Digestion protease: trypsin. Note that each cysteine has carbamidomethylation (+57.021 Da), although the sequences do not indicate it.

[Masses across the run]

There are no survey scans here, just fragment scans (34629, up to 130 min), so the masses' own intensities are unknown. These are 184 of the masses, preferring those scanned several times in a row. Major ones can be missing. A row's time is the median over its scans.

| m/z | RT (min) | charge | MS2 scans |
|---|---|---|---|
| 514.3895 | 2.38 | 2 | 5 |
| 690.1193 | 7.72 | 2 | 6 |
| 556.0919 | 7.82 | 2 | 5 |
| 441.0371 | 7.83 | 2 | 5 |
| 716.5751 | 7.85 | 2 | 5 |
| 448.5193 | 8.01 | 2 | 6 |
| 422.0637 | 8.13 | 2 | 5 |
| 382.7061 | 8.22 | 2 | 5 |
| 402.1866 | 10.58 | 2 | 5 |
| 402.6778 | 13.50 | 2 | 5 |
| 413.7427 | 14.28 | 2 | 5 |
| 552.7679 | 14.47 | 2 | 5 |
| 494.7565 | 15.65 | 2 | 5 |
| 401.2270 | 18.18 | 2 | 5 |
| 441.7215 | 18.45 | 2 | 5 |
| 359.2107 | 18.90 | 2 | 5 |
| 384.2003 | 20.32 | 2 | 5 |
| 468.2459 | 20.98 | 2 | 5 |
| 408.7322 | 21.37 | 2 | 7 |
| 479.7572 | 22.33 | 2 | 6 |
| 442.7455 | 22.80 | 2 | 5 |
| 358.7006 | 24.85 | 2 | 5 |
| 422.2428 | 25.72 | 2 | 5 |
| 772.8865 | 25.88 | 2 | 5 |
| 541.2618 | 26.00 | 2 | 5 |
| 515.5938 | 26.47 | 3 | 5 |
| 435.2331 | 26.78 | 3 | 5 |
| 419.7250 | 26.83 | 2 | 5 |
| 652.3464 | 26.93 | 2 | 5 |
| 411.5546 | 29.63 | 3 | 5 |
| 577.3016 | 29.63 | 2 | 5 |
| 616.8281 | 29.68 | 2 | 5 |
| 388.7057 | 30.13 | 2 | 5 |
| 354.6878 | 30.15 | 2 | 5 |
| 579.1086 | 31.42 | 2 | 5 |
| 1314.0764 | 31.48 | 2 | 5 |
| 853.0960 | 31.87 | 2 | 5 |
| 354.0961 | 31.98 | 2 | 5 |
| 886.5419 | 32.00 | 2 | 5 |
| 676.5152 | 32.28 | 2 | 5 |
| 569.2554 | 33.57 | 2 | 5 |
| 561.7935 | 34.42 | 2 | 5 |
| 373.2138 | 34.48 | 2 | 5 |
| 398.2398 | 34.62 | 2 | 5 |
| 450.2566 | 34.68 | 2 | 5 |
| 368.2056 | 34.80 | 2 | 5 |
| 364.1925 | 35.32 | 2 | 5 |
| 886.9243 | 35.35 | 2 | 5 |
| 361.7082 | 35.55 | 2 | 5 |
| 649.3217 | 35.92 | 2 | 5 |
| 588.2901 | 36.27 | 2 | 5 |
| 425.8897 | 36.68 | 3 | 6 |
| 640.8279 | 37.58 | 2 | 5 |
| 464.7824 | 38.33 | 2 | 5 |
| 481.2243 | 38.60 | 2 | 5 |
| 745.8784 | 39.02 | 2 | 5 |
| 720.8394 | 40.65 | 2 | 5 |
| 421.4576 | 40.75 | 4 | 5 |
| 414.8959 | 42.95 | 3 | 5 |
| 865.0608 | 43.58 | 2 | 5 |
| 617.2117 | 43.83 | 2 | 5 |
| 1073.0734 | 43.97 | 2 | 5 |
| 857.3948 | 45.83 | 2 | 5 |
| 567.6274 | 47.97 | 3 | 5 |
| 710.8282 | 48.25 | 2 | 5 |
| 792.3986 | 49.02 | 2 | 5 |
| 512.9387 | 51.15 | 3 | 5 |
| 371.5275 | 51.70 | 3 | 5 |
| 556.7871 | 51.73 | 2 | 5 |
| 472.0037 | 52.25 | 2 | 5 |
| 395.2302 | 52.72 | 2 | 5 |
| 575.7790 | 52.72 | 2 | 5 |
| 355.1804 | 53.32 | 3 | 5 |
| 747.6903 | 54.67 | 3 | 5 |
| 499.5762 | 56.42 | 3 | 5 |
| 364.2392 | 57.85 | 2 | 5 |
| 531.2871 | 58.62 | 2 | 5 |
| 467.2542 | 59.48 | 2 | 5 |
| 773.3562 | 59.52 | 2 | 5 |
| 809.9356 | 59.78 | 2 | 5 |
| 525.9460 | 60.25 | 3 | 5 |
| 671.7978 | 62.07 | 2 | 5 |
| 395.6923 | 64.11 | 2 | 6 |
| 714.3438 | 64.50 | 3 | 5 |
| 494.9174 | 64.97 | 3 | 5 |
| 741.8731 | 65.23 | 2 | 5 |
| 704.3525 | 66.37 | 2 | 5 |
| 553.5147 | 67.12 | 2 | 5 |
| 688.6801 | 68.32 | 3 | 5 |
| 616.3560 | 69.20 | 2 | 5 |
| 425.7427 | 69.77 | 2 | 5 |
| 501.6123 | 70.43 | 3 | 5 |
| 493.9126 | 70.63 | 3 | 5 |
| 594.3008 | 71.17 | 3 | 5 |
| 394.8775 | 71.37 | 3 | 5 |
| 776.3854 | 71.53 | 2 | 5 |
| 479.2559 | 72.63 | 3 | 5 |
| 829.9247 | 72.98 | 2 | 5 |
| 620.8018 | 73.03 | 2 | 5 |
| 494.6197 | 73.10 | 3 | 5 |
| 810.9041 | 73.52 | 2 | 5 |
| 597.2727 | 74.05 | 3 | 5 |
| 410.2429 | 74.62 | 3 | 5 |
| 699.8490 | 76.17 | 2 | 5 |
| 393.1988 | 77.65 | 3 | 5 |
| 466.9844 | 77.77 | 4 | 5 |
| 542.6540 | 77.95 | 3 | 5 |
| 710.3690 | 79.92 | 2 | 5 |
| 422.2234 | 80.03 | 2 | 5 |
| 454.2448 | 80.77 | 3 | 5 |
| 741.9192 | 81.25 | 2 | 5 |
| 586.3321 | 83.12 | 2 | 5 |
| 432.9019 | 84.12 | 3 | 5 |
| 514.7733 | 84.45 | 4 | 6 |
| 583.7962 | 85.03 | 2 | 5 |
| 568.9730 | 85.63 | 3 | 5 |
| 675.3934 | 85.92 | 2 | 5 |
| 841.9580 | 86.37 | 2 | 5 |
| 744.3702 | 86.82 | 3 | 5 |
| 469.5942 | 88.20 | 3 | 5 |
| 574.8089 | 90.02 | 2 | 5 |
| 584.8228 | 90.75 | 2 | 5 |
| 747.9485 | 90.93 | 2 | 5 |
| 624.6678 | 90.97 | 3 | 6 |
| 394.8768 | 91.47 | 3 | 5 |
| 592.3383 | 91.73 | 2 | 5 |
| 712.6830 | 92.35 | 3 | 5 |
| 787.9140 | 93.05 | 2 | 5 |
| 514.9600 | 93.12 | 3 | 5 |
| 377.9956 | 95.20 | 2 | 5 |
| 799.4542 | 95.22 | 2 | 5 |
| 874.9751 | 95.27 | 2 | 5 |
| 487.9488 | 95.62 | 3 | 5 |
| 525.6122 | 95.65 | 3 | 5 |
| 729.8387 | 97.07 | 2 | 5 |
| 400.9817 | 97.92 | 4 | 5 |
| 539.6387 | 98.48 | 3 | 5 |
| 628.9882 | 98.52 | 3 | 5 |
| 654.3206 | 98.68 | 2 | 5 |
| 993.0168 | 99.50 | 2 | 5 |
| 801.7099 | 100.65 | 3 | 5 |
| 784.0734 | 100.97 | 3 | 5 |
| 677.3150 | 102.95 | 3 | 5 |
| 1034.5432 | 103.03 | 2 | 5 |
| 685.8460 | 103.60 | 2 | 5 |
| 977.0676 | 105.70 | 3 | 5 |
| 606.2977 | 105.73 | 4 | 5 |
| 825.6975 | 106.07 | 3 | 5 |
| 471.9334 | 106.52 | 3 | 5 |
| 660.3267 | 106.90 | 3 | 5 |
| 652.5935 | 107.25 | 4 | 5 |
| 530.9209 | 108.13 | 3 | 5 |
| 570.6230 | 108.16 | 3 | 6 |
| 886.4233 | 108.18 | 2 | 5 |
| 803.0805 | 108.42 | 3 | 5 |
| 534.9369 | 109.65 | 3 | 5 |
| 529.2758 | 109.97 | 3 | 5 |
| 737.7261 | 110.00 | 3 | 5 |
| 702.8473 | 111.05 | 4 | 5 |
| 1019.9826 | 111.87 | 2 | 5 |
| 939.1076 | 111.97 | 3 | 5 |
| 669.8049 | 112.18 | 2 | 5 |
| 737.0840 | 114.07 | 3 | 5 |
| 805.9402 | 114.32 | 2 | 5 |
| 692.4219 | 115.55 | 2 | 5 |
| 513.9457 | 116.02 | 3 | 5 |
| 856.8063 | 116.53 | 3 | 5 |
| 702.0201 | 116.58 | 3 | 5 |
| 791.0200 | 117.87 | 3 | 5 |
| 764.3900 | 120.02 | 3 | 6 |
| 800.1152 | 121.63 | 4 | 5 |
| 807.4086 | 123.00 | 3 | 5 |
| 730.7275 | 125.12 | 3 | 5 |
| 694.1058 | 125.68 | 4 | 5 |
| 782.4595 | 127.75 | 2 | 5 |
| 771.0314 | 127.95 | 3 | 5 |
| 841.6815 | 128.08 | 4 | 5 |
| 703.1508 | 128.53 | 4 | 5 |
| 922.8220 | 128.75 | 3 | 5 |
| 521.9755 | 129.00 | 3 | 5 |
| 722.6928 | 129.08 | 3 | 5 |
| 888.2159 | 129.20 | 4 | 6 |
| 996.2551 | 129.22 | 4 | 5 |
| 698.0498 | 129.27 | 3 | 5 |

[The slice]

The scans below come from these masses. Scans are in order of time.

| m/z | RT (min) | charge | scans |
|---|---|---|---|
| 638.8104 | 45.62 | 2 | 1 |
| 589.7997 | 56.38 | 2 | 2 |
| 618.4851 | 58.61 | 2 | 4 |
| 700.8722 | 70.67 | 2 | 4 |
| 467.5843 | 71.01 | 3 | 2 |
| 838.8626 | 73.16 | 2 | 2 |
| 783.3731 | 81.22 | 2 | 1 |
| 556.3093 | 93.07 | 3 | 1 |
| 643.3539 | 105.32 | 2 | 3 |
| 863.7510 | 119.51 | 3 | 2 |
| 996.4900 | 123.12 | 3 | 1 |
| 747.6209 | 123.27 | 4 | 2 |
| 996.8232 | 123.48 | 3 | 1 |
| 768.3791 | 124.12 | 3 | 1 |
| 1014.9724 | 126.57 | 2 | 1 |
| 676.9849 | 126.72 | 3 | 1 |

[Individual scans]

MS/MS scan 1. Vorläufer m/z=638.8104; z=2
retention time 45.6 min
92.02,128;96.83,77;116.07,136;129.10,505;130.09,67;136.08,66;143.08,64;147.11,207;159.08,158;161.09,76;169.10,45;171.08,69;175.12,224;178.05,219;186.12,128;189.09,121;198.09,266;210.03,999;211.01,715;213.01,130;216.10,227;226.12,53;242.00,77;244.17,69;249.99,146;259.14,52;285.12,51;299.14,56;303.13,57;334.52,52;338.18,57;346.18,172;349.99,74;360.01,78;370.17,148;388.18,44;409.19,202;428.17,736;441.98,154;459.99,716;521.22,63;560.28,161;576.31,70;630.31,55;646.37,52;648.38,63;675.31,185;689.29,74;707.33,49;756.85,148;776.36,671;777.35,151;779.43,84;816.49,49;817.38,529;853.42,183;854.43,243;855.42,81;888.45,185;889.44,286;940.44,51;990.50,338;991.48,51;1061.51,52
Ion assignments: 159.08: b2; 175.12: y1; 198.09: b3-H2O; 216.10: b3; 346.18: y3; 370.17: b5-H2O; 388.18: b5; 560.28: y5; 675.31: y6; 776.36: y7; 889.44: y8; 990.50: y9; 1061.51: y10
Peptide call: ASGATITDVDGNR
Probability correct: 0.99

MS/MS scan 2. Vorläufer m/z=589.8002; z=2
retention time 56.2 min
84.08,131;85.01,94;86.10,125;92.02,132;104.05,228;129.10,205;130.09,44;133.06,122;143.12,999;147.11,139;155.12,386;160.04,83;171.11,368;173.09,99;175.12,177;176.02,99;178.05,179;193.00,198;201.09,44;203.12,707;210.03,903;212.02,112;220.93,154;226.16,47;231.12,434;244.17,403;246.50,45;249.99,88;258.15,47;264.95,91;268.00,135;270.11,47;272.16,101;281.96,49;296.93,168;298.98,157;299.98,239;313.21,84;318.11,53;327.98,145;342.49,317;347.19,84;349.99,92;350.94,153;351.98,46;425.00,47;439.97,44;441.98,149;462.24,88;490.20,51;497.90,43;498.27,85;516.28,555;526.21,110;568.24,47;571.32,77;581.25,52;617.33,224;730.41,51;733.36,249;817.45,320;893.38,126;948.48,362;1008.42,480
Ion assignments: 84.08: imm. K-NH3; 86.10: imm. L/I; 104.05: imm. M; 129.10: y1-H2O; 130.09: y1-NH3; 147.11: y1; 203.12: a2; 231.12: b2; 258.15: y2-NH3; 498.27: y5-H2O; 516.28: y5; 617.33: y6; 730.41: y7; 817.45: y8; 948.48: y9
Peptide call: VMMSITPGSQK
Probability correct: 0.99

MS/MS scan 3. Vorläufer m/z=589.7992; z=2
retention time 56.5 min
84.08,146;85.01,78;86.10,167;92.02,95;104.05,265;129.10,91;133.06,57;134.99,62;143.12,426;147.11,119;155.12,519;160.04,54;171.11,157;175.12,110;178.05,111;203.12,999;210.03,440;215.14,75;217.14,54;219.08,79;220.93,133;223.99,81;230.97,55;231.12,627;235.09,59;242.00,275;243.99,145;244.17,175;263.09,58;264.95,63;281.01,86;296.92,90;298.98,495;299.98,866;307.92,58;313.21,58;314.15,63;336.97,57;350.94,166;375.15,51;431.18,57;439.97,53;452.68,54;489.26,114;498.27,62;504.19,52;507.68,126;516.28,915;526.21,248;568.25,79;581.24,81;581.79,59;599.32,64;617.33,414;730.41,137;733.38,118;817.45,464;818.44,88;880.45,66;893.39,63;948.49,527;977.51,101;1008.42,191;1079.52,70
The same precursor as scan 2 and at about the same time. The peaks in common include scan 2's b2, y1, y5, y6, y7, y8 and y9.
Ion assignments: 84.08: imm. K-NH3; 86.10: imm. L/I; 104.05: imm. M; 129.10: y1-H2O; 147.11: y1; 203.12: a2; 215.14: int IT; 219.08: int MS; 231.12: b2; 235.09: int MM-CO; 263.09: int MM; 431.18: b4-H2O; 498.27: y5-H2O; 516.28: y5; 599.32: y6-H2O; 617.33: y6; 730.41: y7; 817.45: y8; 948.49: y9; 1079.52: y10
Peptide call: VMMSITPGSQK
Probability correct: 0.99

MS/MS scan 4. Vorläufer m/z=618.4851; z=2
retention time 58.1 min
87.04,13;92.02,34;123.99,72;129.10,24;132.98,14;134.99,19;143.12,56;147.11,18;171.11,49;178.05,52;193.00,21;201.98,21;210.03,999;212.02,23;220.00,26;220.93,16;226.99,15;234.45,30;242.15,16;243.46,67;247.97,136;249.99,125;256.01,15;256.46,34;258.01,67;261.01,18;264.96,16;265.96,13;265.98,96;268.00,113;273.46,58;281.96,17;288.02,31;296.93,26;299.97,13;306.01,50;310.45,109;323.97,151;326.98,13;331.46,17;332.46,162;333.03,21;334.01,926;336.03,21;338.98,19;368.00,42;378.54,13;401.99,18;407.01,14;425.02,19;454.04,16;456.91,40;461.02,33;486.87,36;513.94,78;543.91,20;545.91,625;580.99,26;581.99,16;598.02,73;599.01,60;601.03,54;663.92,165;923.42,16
Ion assignments: none
Peptide call: unknown

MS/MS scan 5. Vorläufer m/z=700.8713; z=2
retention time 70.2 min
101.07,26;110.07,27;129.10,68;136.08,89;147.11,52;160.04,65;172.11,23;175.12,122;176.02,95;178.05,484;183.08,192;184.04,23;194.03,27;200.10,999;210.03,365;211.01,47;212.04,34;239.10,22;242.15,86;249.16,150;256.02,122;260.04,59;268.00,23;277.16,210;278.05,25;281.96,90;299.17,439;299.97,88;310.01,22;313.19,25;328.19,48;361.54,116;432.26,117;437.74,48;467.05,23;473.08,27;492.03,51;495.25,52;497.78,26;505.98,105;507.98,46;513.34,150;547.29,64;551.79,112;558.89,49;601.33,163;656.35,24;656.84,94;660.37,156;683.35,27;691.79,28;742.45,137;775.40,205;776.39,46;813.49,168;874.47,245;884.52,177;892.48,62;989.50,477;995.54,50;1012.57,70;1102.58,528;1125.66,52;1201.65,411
Ion assignments: 101.07: imm. Q; 172.11: a2; 175.12: y1; 183.08: b2-NH3; 200.10: b2; 299.17: b3; 328.19: int VLD; 432.26: y3; 437.74: y7++; 495.25: y8++; 547.29: y4; 551.79: y9++; 601.33: y10++; 656.35: y11-H2O++; 656.84: y11-NH3++; 660.37: y5; 775.40: y6; 874.47: y7; 989.50: y8; 1102.58: y9; 1201.65: y10
Peptide call: AQVLDVDIDKER
Probability correct: 0.99
Probable co-eluting peptide: IYIQAAGATPVVAK (2+, m/z 701.41): 147.11: y1; 277.16: b2; 513.34: y5; 742.45: y8; 813.49: y9; 884.52: y10

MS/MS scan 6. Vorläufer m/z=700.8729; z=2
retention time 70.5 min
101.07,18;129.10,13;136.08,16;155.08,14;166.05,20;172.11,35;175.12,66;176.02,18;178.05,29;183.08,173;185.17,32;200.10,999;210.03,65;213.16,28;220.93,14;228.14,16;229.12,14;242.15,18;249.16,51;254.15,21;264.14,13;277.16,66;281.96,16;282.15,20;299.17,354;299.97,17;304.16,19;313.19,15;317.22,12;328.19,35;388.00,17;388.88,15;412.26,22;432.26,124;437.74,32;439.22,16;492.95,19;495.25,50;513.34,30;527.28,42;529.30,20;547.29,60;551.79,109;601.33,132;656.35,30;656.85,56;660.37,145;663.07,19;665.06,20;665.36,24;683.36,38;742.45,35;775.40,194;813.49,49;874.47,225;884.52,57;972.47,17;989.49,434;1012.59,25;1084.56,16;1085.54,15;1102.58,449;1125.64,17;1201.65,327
Same precursor as scan 5 and at about the same time. The peaks in common include that scan's y7, y7++, y8, y8++, y9, y9++, y10 and y10++.
Ion assignments: 101.07: imm. Q; 172.11: a2; 175.12: y1; 183.08: b2-NH3; 185.17: int VL-CO; 200.10: b2; 213.16: int VL; 228.14: int QV; 229.12: int LD; 282.15: b3-NH3; 299.17: b3; 304.16: y2; 328.19: int VLD; 412.26: b4; 432.26: y3; 437.74: y7++; 495.25: y8++; 527.28: b5; 547.29: y4; 551.79: y9++; 601.33: y10++; 656.35: y11-H2O++; 656.85: y11-NH3++; 660.37: y5; 665.36: y11++; 775.40: y6; 874.47: y7; 972.47: y8-NH3; 989.49: y8; 1084.56: y9-H2O; 1102.58: y9; 1201.65: y10
Peptide call: AQVLDVDIDKER
Probability correct: 0.99
Probable co-eluting peptide: IYIQAAGATPVVAK (2+, m/z 701.41): 277.16: b2; 317.22: y3; 513.34: y5; 742.45: y8; 813.49: y9; 884.52: y10; 1012.59: y11

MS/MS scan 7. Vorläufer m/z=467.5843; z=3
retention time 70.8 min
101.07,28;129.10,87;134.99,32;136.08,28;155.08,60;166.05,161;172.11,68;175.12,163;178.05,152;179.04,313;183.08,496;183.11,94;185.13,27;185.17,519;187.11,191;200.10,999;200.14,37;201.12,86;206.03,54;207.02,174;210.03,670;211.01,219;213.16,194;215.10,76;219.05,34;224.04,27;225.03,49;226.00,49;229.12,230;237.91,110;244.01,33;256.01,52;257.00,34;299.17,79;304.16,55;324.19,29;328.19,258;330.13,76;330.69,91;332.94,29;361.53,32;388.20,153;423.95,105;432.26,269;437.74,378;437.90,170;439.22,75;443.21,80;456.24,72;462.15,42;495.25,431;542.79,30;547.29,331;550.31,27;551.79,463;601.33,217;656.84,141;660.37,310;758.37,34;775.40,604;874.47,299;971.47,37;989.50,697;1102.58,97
Same neutral mass as scan 6, in a different charge state and at about the same time. Shared peaks include scan 6's y6, y7, y7++, y8, y8++, y9, y9++ and y10++.
Ion assignments: 101.07: imm. Q; 172.11: a2; 175.12: y1; 183.08: b2-NH3; 185.17: int VL-CO; 187.11: int DV-CO; 200.10: b2; 201.12: int LD-CO; 213.16: int VL; 215.10: int DV; 229.12: int LD; 299.17: b3; 304.16: y2; 328.19: int VLD; 330.13: int DVD; 330.69: y5++; 388.20: y6++; 432.26: y3; 437.74: y7++; 443.21: int LDVD; 495.25: y8++; 542.79: y9-H2O++; 547.29: y4; 551.79: y9++; 601.33: y10++; 656.84: y11-NH3++; 660.37: y5; 758.37: y6-NH3; 775.40: y6; 874.47: y7; 989.50: y8; 1102.58: y9
Peptide call: AQVLDVDIDKER
Probability correct: 0.99

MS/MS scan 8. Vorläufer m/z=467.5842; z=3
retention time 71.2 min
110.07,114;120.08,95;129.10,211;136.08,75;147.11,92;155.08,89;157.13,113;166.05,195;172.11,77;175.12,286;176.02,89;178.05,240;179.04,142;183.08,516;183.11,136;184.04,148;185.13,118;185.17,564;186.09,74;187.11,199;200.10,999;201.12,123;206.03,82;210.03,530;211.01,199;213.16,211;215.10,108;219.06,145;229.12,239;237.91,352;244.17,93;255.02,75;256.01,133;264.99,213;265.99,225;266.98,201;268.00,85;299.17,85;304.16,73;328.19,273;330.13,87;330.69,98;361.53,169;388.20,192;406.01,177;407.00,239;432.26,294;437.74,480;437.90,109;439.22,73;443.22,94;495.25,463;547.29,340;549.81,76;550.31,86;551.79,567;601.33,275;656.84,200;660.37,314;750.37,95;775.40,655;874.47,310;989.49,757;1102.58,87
Same precursor as scan 7 and at about the same time. The peaks in common include that scan's y6++, y7, y7++, y8, y8++, y9, y9++ and y10++.
Ion assignments: 172.11: a2; 175.12: y1; 183.08: b2-NH3; 185.17: int VL-CO; 187.11: int DV-CO; 200.10: b2; 201.12: int LD-CO; 213.16: int VL; 215.10: int DV; 229.12: int LD; 299.17: b3; 304.16: y2; 328.19: int VLD; 330.13: int DVD; 330.69: y5++; 388.20: y6++; 432.26: y3; 437.74: y7++; 443.22: int LDVD; 495.25: y8++; 547.29: y4; 551.79: y9++; 601.33: y10++; 656.84: y11-NH3++; 660.37: y5; 775.40: y6; 874.47: y7; 989.49: y8; 1102.58: y9
Peptide call: AQVLDVDIDKER
Probability correct: 0.99

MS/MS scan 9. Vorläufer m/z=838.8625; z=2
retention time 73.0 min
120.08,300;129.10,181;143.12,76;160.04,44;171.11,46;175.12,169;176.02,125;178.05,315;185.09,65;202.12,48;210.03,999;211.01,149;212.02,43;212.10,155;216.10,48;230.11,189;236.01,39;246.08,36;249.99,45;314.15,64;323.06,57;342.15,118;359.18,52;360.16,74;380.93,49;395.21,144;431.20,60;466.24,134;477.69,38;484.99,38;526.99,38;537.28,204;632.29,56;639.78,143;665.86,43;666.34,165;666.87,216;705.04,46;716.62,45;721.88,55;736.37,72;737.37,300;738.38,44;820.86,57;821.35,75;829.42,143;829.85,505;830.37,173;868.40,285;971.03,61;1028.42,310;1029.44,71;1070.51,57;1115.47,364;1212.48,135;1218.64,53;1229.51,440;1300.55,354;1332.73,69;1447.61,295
Ion assignments: 120.08: imm. F; 175.12: y1; 202.12: a2; 212.10: b2-H2O; 230.11: b2; 359.18: b3-H2O; 360.16: b3-NH3; 395.21: y3; 431.20: b4-NH3; 466.24: y4; 537.28: y5; 737.37: y7; 868.40: y8; 1028.42: y9; 1115.47: y10; 1212.48: y11-NH3; 1229.51: y11; 1300.55: y12; 1447.61: y13
Peptide call: QTFANSCMAEAAGYR
Probability correct: 0.99

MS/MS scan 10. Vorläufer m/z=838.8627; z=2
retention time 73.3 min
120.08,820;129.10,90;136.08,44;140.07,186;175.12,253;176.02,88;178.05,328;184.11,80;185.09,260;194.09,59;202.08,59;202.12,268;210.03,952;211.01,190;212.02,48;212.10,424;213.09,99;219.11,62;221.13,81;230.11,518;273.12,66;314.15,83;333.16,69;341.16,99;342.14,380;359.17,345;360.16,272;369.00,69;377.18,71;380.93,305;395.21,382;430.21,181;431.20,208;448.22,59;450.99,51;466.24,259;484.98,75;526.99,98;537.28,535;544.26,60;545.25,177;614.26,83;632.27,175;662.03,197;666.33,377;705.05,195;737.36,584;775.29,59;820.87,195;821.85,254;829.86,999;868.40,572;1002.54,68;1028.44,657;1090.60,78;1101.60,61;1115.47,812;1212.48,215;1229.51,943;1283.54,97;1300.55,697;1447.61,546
Same precursor as scan 9 and at about the same time. The peaks in common include scan 9's y5, y7, y8, y9, y10, y11, y12 and y13.
Ion assignments: 120.08: imm. F; 136.08: imm. Y; 175.12: y1; 202.08: int NS; 202.12: a2; 212.10: b2-H2O; 213.09: b2-NH3; 219.11: int FA; 230.11: b2; 273.12: int ANS; 333.16: int FAN; 359.17: b3-H2O; 360.16: b3-NH3; 377.18: b3; 395.21: y3; 430.21: b4-H2O; 431.20: b4-NH3; 448.22: b4; 466.24: y4; 537.28: y5; 544.26: b5-H2O; 632.27: b6-NH3; 666.33: y6; 737.36: y7; 829.86: precursor-H2O++; 868.40: y8; 1028.44: y9; 1115.47: y10; 1212.48: y11-NH3; 1229.51: y11; 1300.55: y12; 1447.61: y13
Peptide call: QTFANSCMAEAAGYR
Probability correct: 0.99

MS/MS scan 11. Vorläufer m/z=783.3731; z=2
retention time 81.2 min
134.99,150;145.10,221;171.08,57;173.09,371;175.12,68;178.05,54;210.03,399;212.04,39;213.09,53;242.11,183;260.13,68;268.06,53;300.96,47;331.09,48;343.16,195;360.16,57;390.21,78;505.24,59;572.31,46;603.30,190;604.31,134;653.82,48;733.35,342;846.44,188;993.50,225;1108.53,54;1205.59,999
Ion assignments: 145.10: a2; 173.09: b2; 175.12: y1; 213.09: int PD; 242.11: b3-H2O; 260.13: b3; 343.16: b4-H2O; 360.16: int PDF; 390.21: y3; 505.24: y4; 603.30: y10++; 604.31: y5; 653.82: y11++; 733.35: y6; 846.44: y7; 993.50: y8; 1108.53: y9; 1205.59: y10
Peptide call: TASTPDFIEVDNTR
Probability correct: 0.99

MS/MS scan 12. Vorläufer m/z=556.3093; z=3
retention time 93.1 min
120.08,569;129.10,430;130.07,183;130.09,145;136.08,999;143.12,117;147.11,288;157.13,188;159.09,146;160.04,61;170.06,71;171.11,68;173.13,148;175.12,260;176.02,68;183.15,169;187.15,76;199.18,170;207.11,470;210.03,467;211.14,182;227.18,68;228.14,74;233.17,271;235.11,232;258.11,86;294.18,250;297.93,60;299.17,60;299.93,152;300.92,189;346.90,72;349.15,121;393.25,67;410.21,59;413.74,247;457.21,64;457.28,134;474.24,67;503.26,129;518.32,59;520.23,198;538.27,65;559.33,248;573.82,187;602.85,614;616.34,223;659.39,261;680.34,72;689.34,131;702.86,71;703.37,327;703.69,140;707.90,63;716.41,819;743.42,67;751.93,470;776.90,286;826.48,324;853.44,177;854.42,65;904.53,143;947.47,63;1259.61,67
Ion assignments: 120.08: imm. F; 136.08: imm. Y; 175.12: y1; 207.11: a2; 228.14: int NL; 235.11: b2; 299.17: int ANL; 349.15: b3; 559.33: y10++; 602.85: y11++; 659.39: y12++; 707.90: y13-NH3++; 716.41: y13++; 743.42: y14-NH3++; 751.93: y14++; 904.53: y8
Peptide call: YANLSGRPTTLAFVR picked at isotope +1
Probability correct: 0.99

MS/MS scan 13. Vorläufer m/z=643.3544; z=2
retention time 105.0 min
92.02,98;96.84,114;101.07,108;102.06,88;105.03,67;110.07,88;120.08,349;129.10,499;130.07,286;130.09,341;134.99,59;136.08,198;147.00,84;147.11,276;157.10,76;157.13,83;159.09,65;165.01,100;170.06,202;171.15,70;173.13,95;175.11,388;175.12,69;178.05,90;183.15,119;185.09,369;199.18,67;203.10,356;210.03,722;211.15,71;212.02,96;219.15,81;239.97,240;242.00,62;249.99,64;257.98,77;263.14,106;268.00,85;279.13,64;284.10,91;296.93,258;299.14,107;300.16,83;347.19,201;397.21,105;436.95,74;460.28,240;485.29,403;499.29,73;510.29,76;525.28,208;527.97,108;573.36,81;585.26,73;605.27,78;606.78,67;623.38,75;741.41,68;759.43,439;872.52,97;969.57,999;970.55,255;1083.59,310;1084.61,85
Ion assignments: 102.06: imm. E; 129.10: y1-H2O; 130.09: y1-NH3; 147.11: y1; 175.11: a2; 183.15: int PI-CO; 185.09: b2-H2O; 203.10: b2; 211.15: int PI; 299.14: b3-H2O; 300.16: int IDA; 347.19: y3; 397.21: int PIDA; 460.28: y4; 485.29: y9++; 510.29: int PIDAL; 573.36: y5; 623.38: int PIDALL; 741.41: y7-H2O; 759.43: y7; 872.52: y8; 969.57: y9
Peptide call: TTNPIDALLAEK
Probability correct: 0.99

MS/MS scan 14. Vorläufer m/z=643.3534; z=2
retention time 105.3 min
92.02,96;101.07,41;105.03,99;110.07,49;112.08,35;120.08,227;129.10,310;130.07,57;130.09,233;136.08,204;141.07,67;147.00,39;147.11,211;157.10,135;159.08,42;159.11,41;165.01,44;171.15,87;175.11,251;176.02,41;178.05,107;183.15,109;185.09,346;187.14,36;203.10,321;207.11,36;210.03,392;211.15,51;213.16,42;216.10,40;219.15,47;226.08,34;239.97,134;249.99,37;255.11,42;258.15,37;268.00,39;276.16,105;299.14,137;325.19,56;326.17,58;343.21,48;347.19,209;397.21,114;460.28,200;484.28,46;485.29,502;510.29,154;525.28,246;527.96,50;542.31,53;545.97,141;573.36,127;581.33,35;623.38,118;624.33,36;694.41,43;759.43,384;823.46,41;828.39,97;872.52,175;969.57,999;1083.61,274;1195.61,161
Same precursor as scan 13 and at about the same time. The peaks in common include that scan's b2, y1, y3, y4, y5, y7, y9 and y9++.
Ion assignments: 129.10: y1-H2O; 130.09: y1-NH3; 147.11: y1; 175.11: a2; 183.15: int PI-CO; 185.09: b2-H2O; 203.10: b2; 211.15: int PI; 216.10: int TN; 258.15: y2-H2O; 276.16: y2; 299.14: b3-H2O; 325.19: int NPI; 326.17: int PID; 347.19: y3; 397.21: int PIDA; 460.28: y4; 485.29: y9++; 510.29: int PIDAL; 542.31: y10++; 573.36: y5; 623.38: int PIDALL; 759.43: y7; 969.57: y9; 1083.61: y10
Peptide call: TTNPIDALLAEK
Probability correct: 0.99

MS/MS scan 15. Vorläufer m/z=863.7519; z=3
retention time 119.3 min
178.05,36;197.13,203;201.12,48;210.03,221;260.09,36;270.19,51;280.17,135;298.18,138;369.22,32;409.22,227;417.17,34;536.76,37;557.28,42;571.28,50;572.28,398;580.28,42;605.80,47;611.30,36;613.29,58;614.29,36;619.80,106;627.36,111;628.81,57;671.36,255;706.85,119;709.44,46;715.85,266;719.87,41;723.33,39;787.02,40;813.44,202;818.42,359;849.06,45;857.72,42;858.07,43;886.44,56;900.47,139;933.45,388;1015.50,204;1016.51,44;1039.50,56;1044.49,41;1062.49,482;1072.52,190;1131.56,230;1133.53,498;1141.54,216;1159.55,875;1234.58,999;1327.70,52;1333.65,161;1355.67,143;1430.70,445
Ion assignments: 197.13: int PV; 201.12: int VT; 260.09: int SDG; 270.19: b2; 280.17: int PVT-H2O; 298.18: int PVT; 369.22: int PVTA; 409.22: y3; 536.76: b10++; 571.28: b11-H2O++; 572.28: y4; 580.28: b11++; 619.80: b12-H2O++; 627.36: b6; 628.81: b12++; 671.36: y5; 706.85: y12-H2O++; 715.85: y12++; 719.87: b14-H2O++; 813.44: b7; 818.42: y6; 858.07: precursor-NH3+++; 900.47: b8; 933.45: y7; 1015.50: b9; 1044.49: y8-H2O; 1062.49: y8; 1072.52: b10; 1131.56: a11; 1133.53: y9; 1141.54: b11-H2O; 1159.55: b11; 1234.58: y10; 1333.65: y11; 1355.67: b13; 1430.70: y12
Peptide call: LRQGATWSDGSPVTAEDFVYSFR
Probability correct: 0.99

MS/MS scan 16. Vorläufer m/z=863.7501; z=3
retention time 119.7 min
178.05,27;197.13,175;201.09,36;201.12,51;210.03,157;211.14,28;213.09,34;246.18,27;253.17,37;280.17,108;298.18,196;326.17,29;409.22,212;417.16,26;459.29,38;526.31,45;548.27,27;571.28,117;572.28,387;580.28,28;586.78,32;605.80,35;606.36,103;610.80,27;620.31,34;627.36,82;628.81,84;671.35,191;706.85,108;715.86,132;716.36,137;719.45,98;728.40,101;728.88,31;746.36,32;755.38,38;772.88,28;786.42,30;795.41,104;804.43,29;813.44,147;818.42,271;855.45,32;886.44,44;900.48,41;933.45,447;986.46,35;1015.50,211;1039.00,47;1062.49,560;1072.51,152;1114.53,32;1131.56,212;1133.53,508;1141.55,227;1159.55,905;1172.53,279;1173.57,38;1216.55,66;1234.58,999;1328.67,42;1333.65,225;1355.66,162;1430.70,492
Same precursor as scan 15 and at about the same time. The peaks in common include scan 15's y6, y7, y8, y9, y10, y11, y12 and y12++.
Ion assignments: 197.13: int PV; 201.09: int AE; 201.12: int VT; 253.17: b2-NH3; 280.17: int PVT-H2O; 298.18: int PVT; 409.22: y3; 417.16: int TAED; 526.31: b5; 571.28: b11-H2O++; 572.28: y4; 580.28: b11++; 627.36: b6; 628.81: b12++; 671.35: y5; 706.85: y12-H2O++; 715.86: y12++; 716.36: y12++ 13C; 728.88: b14++; 755.38: b15-H2O++; 813.44: b7; 818.42: y6; 900.48: b8; 933.45: y7; 1015.50: b9; 1062.49: y8; 1072.51: b10; 1131.56: a11; 1133.53: y9; 1141.55: b11-H2O; 1159.55: b11; 1216.55: y10-H2O; 1234.58: y10; 1333.65: y11; 1355.66: b13; 1430.70: y12
Peptide call: LRQGATWSDGSPVTAEDFVYSFR
Probability correct: 0.99

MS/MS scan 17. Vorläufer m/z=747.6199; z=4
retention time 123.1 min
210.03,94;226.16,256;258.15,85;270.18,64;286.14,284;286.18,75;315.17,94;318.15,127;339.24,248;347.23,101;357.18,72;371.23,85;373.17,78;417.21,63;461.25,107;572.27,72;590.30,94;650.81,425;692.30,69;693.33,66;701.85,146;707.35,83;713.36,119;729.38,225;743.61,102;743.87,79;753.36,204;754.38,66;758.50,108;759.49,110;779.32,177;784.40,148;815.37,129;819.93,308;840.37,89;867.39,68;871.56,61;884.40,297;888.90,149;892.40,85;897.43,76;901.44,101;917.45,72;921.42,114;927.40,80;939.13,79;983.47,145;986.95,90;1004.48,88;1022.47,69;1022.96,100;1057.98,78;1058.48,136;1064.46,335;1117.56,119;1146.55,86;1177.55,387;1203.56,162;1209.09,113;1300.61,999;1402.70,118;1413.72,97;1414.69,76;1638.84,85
Ion assignments: 258.15: y2-NH3; 286.14: int LGD; 286.18: b3; 318.15: int PGY; 339.24: int PKL; 373.17: int DEK; 417.21: int PGYV; 461.25: y3; 590.30: y4; 650.81: y10++; 707.35: y11++; 753.36: y5; 819.93: y13++; 867.39: y6-NH3; 884.40: y6; 897.43: y15-NH3++; 901.44: y23+++; 939.13: y24+++; 983.47: y7; 1146.55: y8; 1203.56: y9; 1209.09: y20++; 1300.61: y10; 1413.72: y11; 1638.84: y13
Peptide call: TALGDISFDEKGDPKLPGYVMYEWQK
Probability correct: 0.99

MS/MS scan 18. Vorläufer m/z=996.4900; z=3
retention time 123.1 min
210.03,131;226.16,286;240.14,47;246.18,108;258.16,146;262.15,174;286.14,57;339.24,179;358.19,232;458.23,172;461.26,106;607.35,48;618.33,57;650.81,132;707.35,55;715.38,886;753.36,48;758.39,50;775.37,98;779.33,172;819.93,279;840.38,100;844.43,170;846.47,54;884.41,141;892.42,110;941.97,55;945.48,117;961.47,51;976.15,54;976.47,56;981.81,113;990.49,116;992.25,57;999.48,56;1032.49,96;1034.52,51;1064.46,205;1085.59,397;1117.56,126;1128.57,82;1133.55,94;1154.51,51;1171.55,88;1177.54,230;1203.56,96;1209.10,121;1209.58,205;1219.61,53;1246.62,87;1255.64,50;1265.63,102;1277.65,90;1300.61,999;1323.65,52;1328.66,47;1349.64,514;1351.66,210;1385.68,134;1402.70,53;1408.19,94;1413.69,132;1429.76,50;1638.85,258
The same neutral mass as scan 17, in a different charge state and at about the same time. The peaks in common include scan 17's y6, y9, y10, y10++, y11++, y13, y13++ and y20++.
Ion assignments: 226.16: int PK; 339.24: int PKL; 458.23: b5; 461.26: y3; 650.81: y10++; 707.35: y11++; 753.36: y5; 819.93: y13++; 844.43: b16++; 884.41: y6; 961.47: y16-NH3++; 990.49: precursor-H2O+++; 1034.52: y17++; 1203.56: y9; 1209.10: y20++; 1265.63: y21++; 1300.61: y10; 1349.64: b13; 1351.66: y23++; 1408.19: y24++; 1413.69: y11; 1638.85: y13
Peptide call: TALGDISFDEKGDPKLPGYVMYEWQK
Probability correct: 0.90

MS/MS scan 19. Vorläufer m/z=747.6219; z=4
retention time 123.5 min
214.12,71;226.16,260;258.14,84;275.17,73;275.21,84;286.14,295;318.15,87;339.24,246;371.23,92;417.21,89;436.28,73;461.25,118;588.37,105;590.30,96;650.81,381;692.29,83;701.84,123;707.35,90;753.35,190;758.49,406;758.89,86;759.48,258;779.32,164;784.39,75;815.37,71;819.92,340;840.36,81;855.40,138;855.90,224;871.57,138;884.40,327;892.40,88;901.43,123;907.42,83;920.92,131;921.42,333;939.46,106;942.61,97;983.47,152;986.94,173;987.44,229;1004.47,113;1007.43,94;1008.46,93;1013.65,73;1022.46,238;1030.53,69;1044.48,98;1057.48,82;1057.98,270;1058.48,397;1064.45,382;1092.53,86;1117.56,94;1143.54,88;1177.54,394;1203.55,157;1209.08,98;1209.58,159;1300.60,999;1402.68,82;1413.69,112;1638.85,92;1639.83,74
Same precursor as scan 17 and at about the same time. Shared peaks include that scan's y10, y10++, y11, y11++, y13, y13++, y20++ and y23+++.
Ion assignments: 258.14: y2-NH3; 275.17: y2; 286.14: int LGD; 318.15: int PGY; 339.24: int PKL; 417.21: int PGYV; 461.25: y3; 590.30: y4; 650.81: y10++; 707.35: y11++; 753.35: y5; 819.92: y13++; 884.40: y6; 901.43: y23+++; 983.47: y7; 1203.55: y9; 1209.08: y20++; 1209.58: y20++ 13C; 1300.60: y10; 1413.69: y11; 1638.85: y13
Peptide call: TALGDISFDEKGDPKLPGYVMYEWQK
Probability correct: 0.90

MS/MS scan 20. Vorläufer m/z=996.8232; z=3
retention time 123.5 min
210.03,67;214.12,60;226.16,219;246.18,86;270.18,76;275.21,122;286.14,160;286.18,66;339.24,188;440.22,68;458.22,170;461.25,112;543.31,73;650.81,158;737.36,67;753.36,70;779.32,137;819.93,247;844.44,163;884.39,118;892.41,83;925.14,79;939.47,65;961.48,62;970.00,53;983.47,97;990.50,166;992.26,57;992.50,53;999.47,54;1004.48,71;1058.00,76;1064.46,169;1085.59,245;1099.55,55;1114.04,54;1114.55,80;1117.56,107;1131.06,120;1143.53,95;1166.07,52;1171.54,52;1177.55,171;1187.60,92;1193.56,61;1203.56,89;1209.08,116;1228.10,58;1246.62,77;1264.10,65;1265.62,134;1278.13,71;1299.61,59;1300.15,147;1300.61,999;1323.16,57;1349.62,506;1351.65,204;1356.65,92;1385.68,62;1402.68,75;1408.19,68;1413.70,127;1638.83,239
Ion assignments: 226.16: int PK; 286.14: int LGD; 286.18: b3; 339.24: int PKL; 440.22: b5-H2O; 458.22: b5; 461.25: y3; 650.81: y10++; 753.36: y5; 819.93: y13++; 844.44: b16++; 884.39: y6; 961.48: y16-NH3++; 970.00: y16++; 983.47: y7; 990.50: precursor-H2O+++; 1203.56: y9; 1209.08: y20++; 1264.10: b23++; 1265.62: y21++; 1300.61: y10; 1349.62: b13; 1351.65: y23++; 1408.19: y24++; 1413.70: y11; 1638.83: y13
Peptide call: TALGDISFDEKGDPKLPGYVMYEWQK picked at isotope +1
Probability correct: 0.99

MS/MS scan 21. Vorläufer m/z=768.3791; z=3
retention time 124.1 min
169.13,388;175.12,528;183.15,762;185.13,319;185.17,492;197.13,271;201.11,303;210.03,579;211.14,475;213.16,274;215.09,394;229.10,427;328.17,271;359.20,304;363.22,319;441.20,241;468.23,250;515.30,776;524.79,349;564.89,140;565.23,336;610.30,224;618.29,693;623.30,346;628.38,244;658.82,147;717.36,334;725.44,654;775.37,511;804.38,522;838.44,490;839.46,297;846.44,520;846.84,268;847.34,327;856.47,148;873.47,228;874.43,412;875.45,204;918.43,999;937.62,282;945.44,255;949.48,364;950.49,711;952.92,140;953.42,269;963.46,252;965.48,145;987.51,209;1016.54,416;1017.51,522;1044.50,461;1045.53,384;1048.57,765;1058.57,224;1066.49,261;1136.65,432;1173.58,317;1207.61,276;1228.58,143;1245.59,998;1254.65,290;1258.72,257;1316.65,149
Ion assignments: 175.12: y1; 185.13: b2; 328.17: int PMV; 618.29: y5; 623.30: y11++; 658.82: y12++; 717.36: y6; 775.37: b8; 804.38: y7; 846.44: a9; 874.43: b9; 918.43: y8; 987.51: b10; 1017.51: y9; 1058.57: b11; 1228.58: y11-NH3; 1245.59: y11; 1316.65: y12
Peptide call: ALDFGAEAVIAPMVNSVEDAQR
Probability correct: 0.90

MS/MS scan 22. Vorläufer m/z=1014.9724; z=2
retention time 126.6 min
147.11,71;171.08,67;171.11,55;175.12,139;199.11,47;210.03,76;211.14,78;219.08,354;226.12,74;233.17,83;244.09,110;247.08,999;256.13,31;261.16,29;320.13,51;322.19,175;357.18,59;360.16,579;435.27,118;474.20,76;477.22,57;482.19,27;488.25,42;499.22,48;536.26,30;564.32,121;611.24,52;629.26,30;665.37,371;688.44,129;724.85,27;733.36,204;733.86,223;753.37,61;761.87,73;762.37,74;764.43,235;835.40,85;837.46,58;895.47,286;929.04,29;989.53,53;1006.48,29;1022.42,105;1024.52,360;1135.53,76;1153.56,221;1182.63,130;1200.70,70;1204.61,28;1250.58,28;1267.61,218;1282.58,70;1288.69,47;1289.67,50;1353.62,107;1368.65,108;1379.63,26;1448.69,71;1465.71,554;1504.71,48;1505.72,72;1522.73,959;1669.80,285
Ion assignments: 171.11: int PT-CO; 175.12: y1; 199.11: int PT; 219.08: a2; 233.17: int LF-CO; 244.09: int NE; 247.08: b2; 256.13: int GPT; 261.16: int LF; 322.19: y2; 360.16: b3; 435.27: y3; 564.32: y4; 665.37: y5; 724.85: y12-NH3++; 733.36: y12++; 733.86: y12++ 13C; 761.87: y13++; 762.37: y13++ 13C; 764.43: y6; 835.40: y14++; 895.47: y7; 1024.52: y8; 1153.56: y9; 1250.58: y10-NH3; 1267.61: y10; 1368.65: y11; 1465.71: y12; 1504.71: y13-H2O; 1505.72: y13-H2O 13C; 1522.73: y13; 1669.80: y14
Peptide call: DMLFGPTNEEMVTEIFR
Probability correct: 0.99

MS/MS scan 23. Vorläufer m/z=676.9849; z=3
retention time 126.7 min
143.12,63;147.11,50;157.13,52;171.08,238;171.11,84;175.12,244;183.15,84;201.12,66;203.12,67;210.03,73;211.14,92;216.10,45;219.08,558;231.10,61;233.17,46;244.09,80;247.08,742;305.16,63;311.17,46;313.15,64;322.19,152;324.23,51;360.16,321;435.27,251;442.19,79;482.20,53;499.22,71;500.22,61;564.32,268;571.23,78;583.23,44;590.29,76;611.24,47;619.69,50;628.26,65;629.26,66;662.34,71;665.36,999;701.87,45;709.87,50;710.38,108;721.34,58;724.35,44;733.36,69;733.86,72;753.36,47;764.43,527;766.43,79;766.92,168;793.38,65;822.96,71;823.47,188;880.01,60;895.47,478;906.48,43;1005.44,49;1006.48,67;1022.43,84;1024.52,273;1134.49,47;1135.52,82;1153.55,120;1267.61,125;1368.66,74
The same neutral mass as scan 22, in a different charge state and at about the same time. Shared peaks include scan 22's y5, y6, y7, y8, y9, y10, y11 and y12++.
Ion assignments: 175.12: y1; 201.12: int VT; 216.10: int TN; 219.08: a2; 231.10: int TE; 244.09: int NE; 247.08: b2; 305.16: y2-NH3; 313.15: int PTN; 322.19: y2; 360.16: b3; 435.27: y3; 442.19: int PTNE; 564.32: y4; 665.36: y5; 724.35: y12-H2O++; 733.36: y12++; 733.86: y12++ 13C; 753.36: y13-NH3++; 764.43: y6; 895.47: y7; 1005.44: b9; 1024.52: y8; 1134.49: b10; 1153.55: y9; 1267.61: y10; 1368.66: y11
Peptide call: DMLFGPTNEEMVTEIFR
Probability correct: 0.99

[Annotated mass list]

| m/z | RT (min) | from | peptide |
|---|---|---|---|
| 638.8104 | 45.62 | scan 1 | ASGATITDVDGNR |
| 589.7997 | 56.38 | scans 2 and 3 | VMMSITPGSQK |
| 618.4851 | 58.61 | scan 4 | unassigned |
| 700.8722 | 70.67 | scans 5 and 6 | AQVLDVDIDKER |
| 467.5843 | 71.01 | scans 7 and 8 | AQVLDVDIDKER |
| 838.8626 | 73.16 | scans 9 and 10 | QTFANSCMAEAAGYR |
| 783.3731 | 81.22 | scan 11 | TASTPDFIEVDNTR |
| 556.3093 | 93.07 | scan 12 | YANLSGRPTTLAFVR picked at isotope +1 |
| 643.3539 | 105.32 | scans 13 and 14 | TTNPIDALLAEK |
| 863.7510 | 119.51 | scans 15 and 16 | LRQGATWSDGSPVTAEDFVYSFR |
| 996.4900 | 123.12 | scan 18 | TALGDISFDEKGDPKLPGYVMYEWQK |
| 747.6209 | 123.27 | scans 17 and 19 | TALGDISFDEKGDPKLPGYVMYEWQK |
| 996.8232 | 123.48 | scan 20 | TALGDISFDEKGDPKLPGYVMYEWQK picked at isotope +1 |
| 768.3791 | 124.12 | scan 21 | ALDFGAEAVIAPMVNSVEDAQR |
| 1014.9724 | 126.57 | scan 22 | DMLFGPTNEEMVTEIFR |
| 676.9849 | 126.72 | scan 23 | DMLFGPTNEEMVTEIFR |